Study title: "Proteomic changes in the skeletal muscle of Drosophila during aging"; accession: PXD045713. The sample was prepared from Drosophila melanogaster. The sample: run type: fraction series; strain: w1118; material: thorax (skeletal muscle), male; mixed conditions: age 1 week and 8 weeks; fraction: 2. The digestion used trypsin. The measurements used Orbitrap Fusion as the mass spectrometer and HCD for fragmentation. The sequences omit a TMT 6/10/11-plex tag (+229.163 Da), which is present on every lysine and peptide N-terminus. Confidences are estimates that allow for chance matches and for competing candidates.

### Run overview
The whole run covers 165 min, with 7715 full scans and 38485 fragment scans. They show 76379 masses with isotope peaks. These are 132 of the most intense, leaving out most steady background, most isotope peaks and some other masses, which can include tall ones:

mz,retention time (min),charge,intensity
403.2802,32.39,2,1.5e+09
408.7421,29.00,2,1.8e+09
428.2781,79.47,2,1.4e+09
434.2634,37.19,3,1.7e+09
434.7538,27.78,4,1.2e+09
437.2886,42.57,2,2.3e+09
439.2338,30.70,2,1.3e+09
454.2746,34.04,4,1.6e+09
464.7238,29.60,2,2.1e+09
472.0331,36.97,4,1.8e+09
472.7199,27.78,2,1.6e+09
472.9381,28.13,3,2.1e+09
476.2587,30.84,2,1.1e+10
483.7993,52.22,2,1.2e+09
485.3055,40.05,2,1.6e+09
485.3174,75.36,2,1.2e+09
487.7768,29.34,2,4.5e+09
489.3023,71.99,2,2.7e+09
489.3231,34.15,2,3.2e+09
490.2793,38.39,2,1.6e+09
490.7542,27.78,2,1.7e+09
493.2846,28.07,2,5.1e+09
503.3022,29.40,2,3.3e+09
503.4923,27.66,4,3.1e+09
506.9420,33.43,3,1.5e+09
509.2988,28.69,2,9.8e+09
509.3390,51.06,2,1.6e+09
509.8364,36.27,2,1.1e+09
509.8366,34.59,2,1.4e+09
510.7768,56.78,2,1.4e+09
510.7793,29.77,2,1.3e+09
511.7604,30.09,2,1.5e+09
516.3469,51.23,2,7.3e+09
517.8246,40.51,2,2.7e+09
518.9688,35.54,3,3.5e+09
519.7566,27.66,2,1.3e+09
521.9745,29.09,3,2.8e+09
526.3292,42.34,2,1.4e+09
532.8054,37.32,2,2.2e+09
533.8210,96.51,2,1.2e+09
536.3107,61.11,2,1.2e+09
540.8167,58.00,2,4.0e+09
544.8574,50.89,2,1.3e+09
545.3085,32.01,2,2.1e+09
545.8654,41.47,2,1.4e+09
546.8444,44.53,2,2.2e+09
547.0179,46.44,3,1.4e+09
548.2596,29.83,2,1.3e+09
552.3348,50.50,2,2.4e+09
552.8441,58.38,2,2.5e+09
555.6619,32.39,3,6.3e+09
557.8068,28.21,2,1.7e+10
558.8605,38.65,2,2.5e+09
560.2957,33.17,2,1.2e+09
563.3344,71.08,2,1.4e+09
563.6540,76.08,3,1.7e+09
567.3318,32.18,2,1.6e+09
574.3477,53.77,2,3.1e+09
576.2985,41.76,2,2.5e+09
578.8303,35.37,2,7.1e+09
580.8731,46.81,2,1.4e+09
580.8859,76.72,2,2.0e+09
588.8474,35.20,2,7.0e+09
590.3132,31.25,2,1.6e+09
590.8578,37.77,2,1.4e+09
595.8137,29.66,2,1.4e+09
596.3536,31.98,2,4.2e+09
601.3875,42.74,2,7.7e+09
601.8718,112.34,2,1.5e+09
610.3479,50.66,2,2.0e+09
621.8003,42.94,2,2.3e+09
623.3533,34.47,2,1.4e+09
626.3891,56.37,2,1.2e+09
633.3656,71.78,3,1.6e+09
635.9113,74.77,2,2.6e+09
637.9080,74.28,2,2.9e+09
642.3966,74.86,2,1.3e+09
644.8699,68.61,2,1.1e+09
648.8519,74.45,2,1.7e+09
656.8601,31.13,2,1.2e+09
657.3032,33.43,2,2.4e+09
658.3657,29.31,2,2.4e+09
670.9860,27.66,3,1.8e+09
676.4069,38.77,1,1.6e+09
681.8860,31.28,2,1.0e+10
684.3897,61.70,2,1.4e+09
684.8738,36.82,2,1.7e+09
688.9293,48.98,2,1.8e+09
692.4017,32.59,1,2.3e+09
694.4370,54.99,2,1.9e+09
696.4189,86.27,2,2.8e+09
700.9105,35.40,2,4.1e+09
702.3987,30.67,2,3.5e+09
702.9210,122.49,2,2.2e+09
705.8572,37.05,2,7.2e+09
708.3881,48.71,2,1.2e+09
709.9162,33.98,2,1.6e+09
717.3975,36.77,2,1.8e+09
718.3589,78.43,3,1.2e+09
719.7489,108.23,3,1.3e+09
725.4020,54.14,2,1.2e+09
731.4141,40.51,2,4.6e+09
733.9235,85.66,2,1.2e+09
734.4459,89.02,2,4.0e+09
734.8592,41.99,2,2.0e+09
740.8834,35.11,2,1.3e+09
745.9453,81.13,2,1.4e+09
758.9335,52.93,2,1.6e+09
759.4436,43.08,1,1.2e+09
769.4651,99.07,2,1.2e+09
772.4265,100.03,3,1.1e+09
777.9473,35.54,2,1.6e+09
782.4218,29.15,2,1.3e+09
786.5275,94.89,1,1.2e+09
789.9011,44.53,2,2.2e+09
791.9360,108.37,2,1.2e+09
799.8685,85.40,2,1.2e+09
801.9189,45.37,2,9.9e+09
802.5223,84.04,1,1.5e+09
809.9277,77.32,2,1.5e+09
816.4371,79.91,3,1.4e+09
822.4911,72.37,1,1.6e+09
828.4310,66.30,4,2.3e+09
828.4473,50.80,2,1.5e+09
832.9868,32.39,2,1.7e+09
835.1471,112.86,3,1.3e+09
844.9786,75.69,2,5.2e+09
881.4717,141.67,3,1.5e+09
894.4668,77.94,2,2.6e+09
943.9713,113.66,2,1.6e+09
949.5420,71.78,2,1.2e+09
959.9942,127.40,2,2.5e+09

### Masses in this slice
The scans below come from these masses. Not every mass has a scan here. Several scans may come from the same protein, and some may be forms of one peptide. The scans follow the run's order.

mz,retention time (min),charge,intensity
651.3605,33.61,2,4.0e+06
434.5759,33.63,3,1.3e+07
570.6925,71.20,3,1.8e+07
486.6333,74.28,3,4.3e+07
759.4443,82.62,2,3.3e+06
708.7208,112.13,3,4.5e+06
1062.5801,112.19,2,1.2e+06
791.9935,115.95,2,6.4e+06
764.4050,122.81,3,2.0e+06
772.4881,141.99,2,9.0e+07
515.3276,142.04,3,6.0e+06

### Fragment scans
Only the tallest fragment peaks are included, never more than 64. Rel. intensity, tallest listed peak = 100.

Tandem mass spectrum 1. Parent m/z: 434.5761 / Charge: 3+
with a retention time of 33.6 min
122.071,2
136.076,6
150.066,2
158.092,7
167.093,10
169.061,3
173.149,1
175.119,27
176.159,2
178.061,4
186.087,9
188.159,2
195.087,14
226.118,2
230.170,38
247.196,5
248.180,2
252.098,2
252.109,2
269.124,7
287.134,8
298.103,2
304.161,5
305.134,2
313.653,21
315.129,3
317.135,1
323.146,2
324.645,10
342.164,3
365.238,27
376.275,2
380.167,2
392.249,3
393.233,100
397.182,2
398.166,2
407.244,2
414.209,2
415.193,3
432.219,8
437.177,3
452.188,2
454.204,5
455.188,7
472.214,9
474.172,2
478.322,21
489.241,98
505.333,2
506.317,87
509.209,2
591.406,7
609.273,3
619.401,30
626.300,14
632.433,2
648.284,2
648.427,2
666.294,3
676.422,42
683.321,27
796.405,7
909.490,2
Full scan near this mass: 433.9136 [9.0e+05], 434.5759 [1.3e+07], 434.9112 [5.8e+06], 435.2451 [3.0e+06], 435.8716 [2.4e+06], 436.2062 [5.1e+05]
Peptide: YLLGHGQER
Probability: 99%
Fragment assignments:
- b1, 393.23
- y4, 489.24
- b2, 506.32
- b4, 676.42
- whole tag, 230.17
- b3, 619.40
- y1, 175.12
- y6, 683.32
- a1, 365.24
- a2, 478.32
- y5^2, 313.65
- internal GH, 195.09
- y5, 626.30
- internal GH-28, 167.09
- y4-17, 472.21
- internal GQ, 186.09
- y3, 432.22
- y2-17, 287.13
- y1-17, 158.09
- y7, 796.41
- a3, 591.41
- immonium Y, 136.08
- y2, 304.16
- y3-17, 415.19
- y6^2, 342.16
- internal GQE, 315.13
- y6-17, 666.29
- y5-17, 609.27
- y8, 909.49
- internal GHG, 252.11
- internal HGQE, 452.19
- b5^2, 407.24
- a4, 648.43
- internal HGQ, 323.15
- internal GHGQ, 380.17
- y3-18, 414.21

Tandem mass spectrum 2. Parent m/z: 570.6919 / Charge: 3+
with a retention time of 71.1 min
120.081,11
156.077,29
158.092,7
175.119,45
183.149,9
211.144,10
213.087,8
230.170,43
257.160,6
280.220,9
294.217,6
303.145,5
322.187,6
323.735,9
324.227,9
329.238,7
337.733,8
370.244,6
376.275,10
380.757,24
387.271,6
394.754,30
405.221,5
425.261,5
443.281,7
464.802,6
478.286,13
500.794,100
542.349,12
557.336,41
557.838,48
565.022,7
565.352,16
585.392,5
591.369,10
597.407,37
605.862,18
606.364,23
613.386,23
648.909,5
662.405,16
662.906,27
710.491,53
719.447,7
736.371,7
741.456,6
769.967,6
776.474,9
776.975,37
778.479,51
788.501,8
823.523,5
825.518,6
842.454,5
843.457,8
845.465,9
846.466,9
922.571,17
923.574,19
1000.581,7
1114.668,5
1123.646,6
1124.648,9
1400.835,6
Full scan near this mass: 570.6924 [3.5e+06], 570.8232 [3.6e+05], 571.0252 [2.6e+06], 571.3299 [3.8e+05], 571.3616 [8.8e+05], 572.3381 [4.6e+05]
Peptide: KSNPDLPILVR
Probability: 99%
Fragment assignments:
- b5^2, 500.79
- y6, 710.49
- b6^2 13C, 557.84
- y1, 175.12
- whole tag, 230.17
- b6^2, 557.34
- y5, 597.41
- b3^2, 394.75
- b7^2 13C, 606.36
- y8 13C, 923.57
- b7^2, 605.86
- y8, 922.57
- b8^2, 662.41
- internal LP, 211.14
- internal LPI, 324.23
- internal LP-28, 183.15
- b2^2, 337.73
- b3, 788.50
- internal PD, 213.09
- precursor-17^3, 565.02
- b5, 1000.58
- y1-17, 158.09
- b4^2, 443.28
- b1^2, 294.22
- y10, 1123.65
- y3, 387.27
- y7, 825.52
- y2-17, 257.16
- y3-17, 370.24

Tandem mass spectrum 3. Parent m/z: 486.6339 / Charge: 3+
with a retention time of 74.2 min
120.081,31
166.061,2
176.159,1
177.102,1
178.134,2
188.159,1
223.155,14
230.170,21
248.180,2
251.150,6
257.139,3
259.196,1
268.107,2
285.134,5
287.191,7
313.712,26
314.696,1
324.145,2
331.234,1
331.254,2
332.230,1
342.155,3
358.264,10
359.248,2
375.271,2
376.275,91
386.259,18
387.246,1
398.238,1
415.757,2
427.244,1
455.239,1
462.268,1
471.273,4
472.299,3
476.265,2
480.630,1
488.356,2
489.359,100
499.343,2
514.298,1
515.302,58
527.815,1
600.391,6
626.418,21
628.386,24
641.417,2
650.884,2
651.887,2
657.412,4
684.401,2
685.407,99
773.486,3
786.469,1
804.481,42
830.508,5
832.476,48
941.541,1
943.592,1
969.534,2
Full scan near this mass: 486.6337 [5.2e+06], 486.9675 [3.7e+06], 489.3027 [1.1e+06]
Peptide: GVELGFHIK
Probability: 99%
Fragment assignments:
- y2, 489.36
- b5, 685.41
- y1, 376.28
- b3, 515.30
- b6, 832.48
- a6, 804.48
- immonium F, 120.08
- y3^2, 313.71
- b4, 628.39
- whole tag, 230.17
- y3, 626.42
- b2, 386.26
- internal HI-28, 223.16
- a2, 358.26
- b1, 287.19
- a4, 600.39
- internal HI, 251.15
- internal FH, 285.13
- y5, 830.51
- a5, 657.41
- internal GFH, 342.16
- internal FH-28, 257.14
- y4, 773.49
- y6^2, 472.30
- y1-17, 359.25
- b7, 969.53
- y5^2, 415.76
- b7-18^2, 476.27
- a7, 941.54
- y4^2, 387.25
- precursor-18^3, 480.63
- internal LGFH, 455.24
- y6, 943.59
- y7-18^2, 527.82
- a1, 259.20

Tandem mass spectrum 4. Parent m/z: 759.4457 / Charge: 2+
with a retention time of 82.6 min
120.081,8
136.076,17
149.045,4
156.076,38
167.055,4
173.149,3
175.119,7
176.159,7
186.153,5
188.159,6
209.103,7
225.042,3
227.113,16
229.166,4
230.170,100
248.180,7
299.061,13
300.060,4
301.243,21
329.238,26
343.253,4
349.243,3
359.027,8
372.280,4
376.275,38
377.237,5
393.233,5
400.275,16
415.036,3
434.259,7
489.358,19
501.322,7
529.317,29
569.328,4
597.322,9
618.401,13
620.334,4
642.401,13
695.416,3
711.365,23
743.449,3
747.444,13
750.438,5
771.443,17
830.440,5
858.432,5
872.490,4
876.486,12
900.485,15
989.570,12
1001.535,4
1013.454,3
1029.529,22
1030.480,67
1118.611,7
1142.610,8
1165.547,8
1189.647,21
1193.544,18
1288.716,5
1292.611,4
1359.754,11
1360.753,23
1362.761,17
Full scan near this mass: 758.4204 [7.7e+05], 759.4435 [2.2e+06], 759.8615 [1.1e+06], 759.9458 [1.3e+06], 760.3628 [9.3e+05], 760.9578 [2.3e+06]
Peptide: VAELEEELK
Probability: 99%
Fragment assignments:
- whole tag, 230.17
- y1, 376.28
- b3, 529.32
- b1, 329.24
- b7, 1029.53
- a1, 301.24
- y8, 1189.65
- y2, 489.36
- b5, 771.44
- b2, 400.28
- b6, 900.49
- y4, 747.44
- b4, 642.40
- y3, 618.40
- y6, 989.57
- y5, 876.49
- b8, 1142.61
- a3, 501.32
- y7, 1118.61
- precursor-18^2, 750.44
- a6, 872.49
- a7, 1001.54
- a2, 372.28
- a5, 743.45

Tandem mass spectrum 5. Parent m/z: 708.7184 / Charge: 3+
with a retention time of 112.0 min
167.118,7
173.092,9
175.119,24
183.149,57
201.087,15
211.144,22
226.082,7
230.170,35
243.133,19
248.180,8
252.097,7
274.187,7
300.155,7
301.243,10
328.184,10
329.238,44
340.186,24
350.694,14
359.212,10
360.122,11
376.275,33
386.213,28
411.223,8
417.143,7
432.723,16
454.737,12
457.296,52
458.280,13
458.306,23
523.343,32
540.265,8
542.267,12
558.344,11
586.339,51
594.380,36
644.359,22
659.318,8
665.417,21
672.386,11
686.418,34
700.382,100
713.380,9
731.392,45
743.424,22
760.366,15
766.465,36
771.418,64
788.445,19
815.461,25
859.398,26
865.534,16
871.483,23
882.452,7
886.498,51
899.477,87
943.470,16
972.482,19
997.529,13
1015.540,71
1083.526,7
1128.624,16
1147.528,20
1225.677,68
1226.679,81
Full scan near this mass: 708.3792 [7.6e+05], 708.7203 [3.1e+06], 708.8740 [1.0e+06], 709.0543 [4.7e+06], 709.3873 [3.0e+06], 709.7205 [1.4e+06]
Peptide: VQENAQPIEAEVEALVR
Probability: 99%
Fragment assignments:
- b4, 700.38
- b6, 899.48
- y11 13C, 1226.68
- y9, 1015.54
- y11, 1225.68
- b5, 771.42
- internal PI-28, 183.15
- b2, 457.30
- b3, 586.34
- y8, 886.50
- b1, 329.24
- whole tag, 230.17
- y6, 686.42
- y7, 815.46
- y1, 175.12
- internal PIE, 340.19
- y4, 458.31
- a6, 871.48
- a5, 743.42
- internal PI, 211.14
- internal IE, 243.13
- y10, 1128.62
- internal EA, 201.09
- y9-18, 997.53
- a3, 558.34
- a4, 672.39
- a1, 301.24
- internal EA-28, 173.09
- internal PIEA, 411.22
- internal PIEAE, 540.27
- y2, 274.19
- b6-17, 882.45
- internal AEV, 300.16

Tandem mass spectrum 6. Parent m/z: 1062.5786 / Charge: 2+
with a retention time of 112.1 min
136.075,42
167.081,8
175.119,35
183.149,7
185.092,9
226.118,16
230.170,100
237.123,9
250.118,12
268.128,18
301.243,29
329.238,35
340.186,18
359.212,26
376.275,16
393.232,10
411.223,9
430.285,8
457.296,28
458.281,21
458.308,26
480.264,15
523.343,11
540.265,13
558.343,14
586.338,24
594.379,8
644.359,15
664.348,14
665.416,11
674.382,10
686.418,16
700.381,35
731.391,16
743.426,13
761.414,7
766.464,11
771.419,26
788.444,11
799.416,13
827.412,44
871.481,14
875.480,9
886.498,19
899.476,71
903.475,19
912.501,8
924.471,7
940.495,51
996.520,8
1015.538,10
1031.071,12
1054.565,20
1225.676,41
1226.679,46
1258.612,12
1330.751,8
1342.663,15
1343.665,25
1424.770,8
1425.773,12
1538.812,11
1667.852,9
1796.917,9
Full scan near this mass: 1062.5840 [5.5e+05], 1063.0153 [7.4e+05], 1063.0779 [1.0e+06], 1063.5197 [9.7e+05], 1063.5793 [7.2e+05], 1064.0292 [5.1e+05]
The same neutral mass as scan 5, at another charge and at about the same time. The peaks in common include that scan's b5, b6, y1, y4, y6, y8, y9 and y11.
Peptide: VQENAQPIEAEVEALVR
Probability: 99%
Fragment assignments:
- whole tag, 230.17
- b6, 899.48
- y11 13C, 1226.68
- y11, 1225.68
- y1, 175.12
- b4, 700.38
- b1, 329.24
- a1, 301.24
- b2, 457.30
- b5, 771.42
- y4, 458.31
- b3, 586.34
- y8, 886.50
- internal PIE, 340.19
- y6, 686.42
- a6, 871.48
- a3, 558.34
- internal PIEAE, 540.27
- a5, 743.43
- y13 13C, 1425.77
- y14, 1538.81
- y9, 1015.54
- y15, 1667.85
- internal PIEA, 411.22
- y13, 1424.77
- b7, 996.52
Probably mixed in: EVWSPDM(+15.99)GLVTAAFK/2 at m/z 1063.07, with y1 376.28, b2 458.28, y2 523.34, y3 594.38, b3 644.36, y4 665.42, b4 731.39, y5 766.46

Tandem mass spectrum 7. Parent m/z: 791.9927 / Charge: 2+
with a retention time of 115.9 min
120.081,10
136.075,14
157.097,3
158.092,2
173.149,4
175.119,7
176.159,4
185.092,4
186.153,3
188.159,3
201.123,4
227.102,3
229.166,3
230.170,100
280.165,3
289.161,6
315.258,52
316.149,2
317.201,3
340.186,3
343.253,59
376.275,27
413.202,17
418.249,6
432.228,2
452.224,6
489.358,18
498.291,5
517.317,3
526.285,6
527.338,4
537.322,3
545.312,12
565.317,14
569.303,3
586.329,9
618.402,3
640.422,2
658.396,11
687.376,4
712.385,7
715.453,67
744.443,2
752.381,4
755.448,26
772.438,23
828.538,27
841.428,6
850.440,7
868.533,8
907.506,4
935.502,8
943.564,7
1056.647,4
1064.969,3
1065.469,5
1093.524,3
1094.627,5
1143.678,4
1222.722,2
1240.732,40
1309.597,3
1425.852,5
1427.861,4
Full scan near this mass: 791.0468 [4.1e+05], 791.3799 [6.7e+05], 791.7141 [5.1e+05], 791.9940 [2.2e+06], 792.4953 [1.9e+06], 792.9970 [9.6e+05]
Peptide: IPSLDLPEIK
Probability: 99%
Fragment assignments:
- whole tag, 230.17
- y4, 715.45
- b1, 343.25
- a1, 315.26
- y9, 1240.73
- y1, 376.28
- y5, 828.54
- b5, 755.45
- y2, 489.36
- internal PSLD, 413.20
- b6, 868.53
- y6, 943.56
- internal PSLDL, 526.29
- b8, 1094.63
- internal PS, 185.09
- y8, 1143.68
- internal SL, 201.12
- b3, 527.34
- y7, 1056.65
- internal PE, 227.10
- internal PS-28, 157.10
- y3, 618.40
- internal LPE, 340.19
- y9-18, 1222.72
- b4, 640.42
- internal SLD, 316.15

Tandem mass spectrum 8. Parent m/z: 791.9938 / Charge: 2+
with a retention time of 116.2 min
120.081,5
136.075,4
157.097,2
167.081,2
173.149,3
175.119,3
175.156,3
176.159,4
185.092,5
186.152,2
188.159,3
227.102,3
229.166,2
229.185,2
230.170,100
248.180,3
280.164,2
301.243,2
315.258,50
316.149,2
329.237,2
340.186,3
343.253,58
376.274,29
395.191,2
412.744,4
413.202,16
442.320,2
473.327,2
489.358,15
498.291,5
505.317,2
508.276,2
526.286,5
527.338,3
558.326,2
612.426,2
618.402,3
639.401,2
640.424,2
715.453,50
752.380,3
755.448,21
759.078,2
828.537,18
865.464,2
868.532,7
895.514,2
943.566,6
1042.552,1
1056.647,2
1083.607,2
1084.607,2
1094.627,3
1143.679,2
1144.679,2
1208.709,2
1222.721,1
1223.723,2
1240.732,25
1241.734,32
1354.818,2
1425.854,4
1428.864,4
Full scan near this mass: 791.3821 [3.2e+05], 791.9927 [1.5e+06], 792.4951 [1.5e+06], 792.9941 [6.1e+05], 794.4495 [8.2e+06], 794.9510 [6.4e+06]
Same precursor as scan 7 and at about the same time. Recurring here: that scan's y2, y3, y4, y5, y6, y7, y8 and y9.
Peptide: IPSLDLPEIK
Probability: 99%
Fragment assignments:
- whole tag, 230.17
- b1, 343.25
- y4, 715.45
- a1, 315.26
- y9 13C, 1241.73
- y1, 376.27
- y9, 1240.73
- b5, 755.45
- y5, 828.54
- internal PSLD, 413.20
- y2, 489.36
- b6, 868.53
- y6, 943.57
- internal PS, 185.09
- internal PSLDL, 526.29
- b3, 527.34
- y3, 618.40
- b8, 1094.63
- internal PE, 227.10
- internal LPE, 340.19
- y8 13C, 1144.68
- internal PS-18, 167.08
- y8, 1143.68
- b4, 640.42
- a4, 612.43
- y7, 1056.65
- internal PS-28, 157.10
- internal SLD, 316.15
- y9-18, 1222.72

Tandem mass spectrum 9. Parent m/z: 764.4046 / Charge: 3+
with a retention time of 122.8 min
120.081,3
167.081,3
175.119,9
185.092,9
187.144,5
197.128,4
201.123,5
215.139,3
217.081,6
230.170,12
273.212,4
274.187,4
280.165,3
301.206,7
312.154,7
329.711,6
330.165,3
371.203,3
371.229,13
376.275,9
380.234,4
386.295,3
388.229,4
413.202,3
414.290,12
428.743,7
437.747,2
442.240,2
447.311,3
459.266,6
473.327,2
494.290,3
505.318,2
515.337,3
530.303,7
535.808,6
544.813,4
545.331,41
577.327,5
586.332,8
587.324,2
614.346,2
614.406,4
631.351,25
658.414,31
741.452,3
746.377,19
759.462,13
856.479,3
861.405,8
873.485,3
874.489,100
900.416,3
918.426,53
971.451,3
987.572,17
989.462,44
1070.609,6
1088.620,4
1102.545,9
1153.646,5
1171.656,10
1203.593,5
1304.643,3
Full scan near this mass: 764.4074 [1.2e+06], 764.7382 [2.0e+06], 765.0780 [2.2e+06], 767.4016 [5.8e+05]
Peptide: ALMLTDLTTLAGDDTAANVR
Probability: 99%
Fragment assignments:
- b6, 874.49
- y9, 918.43
- y10, 989.46
- b3, 545.33
- b4, 658.41
- y6, 631.35
- y7, 746.38
- b7, 987.57
- b5, 759.46
- b2, 414.29
- whole tag, 230.17
- b9-18, 1171.66
- y1, 175.12
- y11, 1102.55
- y8, 861.41
- y5, 530.30
- internal LTD-18, 312.15
- b1, 301.21
- y4, 459.27
- b8-18, 1070.61
- internal TD, 217.08
- y12, 1203.59
- internal LT-28, 187.14
- internal LT-18, 197.13
- a1, 273.21
- b8, 1088.62
- y2, 274.19
- y3, 388.23
- internal LT, 215.14
- y3-17, 371.20
- b5-18, 741.45
- a2, 386.30
- y10-18, 971.45
- internal LTD, 330.17
- b6-18, 856.48
- y13, 1304.64
- y9-18, 900.42
- y4-17, 442.24

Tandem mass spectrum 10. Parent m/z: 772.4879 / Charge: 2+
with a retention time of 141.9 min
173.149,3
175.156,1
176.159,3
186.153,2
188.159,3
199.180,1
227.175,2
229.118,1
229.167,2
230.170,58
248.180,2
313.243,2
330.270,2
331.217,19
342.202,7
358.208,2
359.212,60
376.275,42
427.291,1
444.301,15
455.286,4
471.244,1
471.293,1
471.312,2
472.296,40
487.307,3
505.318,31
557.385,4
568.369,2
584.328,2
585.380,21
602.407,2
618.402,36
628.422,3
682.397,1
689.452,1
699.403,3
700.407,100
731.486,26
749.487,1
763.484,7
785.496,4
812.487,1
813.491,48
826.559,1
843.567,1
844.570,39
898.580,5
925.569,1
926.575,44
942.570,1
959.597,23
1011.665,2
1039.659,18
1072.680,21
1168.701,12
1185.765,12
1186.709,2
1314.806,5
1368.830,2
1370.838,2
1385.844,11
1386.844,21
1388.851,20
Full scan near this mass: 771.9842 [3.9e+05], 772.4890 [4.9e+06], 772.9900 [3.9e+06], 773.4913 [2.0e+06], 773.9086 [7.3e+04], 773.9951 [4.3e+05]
Peptide: EILDLLLEK
Probability: 99%
Fragment assignments:
- b4, 700.41
- b1, 359.21
- whole tag, 230.17
- b5, 813.49
- b6, 926.58
- y1, 376.28
- b2, 472.30
- y5, 844.57
- y3, 618.40
- y2, 505.32
- y4, 731.49
- y6, 959.60
- b3, 585.38
- y7, 1072.68
- a1, 331.22
- b7, 1039.66
- a2, 444.30
- b8, 1168.70
- y8, 1185.77
- internal ILD, 342.20
- precursor-18^2, 763.48
- a6, 898.58
- a5, 785.50
- internal ILDL, 455.29
- a3, 557.39
- y2-18, 487.31
- internal IL, 227.18
- a7, 1011.67
- internal LD, 229.12
- b4-18, 682.40
- y6-17, 942.57
- y6-18^2, 471.29
- internal IL-28, 199.18
- y5-18, 826.56

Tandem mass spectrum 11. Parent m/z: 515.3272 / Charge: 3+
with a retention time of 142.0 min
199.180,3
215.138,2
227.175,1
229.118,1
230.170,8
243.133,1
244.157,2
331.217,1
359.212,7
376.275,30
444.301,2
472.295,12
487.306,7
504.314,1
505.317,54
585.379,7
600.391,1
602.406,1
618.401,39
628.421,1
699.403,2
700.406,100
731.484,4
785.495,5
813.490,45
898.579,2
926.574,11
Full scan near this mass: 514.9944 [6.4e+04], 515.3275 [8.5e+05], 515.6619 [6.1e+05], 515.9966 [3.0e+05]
Same neutral mass as scan 10, in a different charge state and at about the same time. Recurring here: that scan's b3, b4, b5, b6, y1, y2, y3 and y4.
Peptide: EILDLLLEK
Probability: 99%
Fragment assignments:
- b4, 700.41
- y2, 505.32
- b5, 813.49
- y3, 618.40
- y1, 376.28
- b2, 472.30
- b6, 926.57
- whole tag, 230.17
- b1, 359.21
- y2-18, 487.31
- b3, 585.38
- a5, 785.50
- y4, 731.48
- internal IL-28, 199.18
- internal LE-28, 215.14
- a2, 444.30
- a6, 898.58
- y2-18^2, 244.16
- a1, 331.22
- internal LE, 243.13
- internal IL, 227.18
- internal LD, 229.12
- y3-18, 600.39

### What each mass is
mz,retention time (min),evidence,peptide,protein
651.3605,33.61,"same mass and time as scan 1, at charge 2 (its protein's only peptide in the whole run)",YLLGHGQER,PIG-T (rests on one peptide)
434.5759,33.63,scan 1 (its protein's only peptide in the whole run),YLLGHGQER,PIG-T (rests on one peptide)
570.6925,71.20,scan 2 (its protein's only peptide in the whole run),KSNPDLPILVR,ND-B8 (rests on one peptide)
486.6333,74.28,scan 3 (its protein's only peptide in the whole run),GVELGFHIK,FI11325p (Q9VVL5) (rests on one peptide)
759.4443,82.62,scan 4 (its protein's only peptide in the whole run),VAELEEELK,Nin (rests on one peptide)
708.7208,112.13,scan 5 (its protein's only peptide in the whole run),VQENAQPIEAEVEALVR,Lipase domain-containing protein (Q9VU78) (rests on one peptide)
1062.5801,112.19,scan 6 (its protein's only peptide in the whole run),VQENAQPIEAEVEALVR,Lipase domain-containing protein (Q9VU78) (rests on one peptide)
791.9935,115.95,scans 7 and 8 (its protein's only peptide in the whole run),IPSLDLPEIK,PIP5K59B (rests on one peptide)
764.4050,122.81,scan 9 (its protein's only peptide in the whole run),ALMLTDLTTLAGDDTAANVR,Dera (rests on one peptide)
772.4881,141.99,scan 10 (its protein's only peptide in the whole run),EILDLLLEK,pHCl-1 (rests on one peptide)
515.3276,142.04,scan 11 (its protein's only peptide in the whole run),EILDLLLEK,pHCl-1 (rests on one peptide)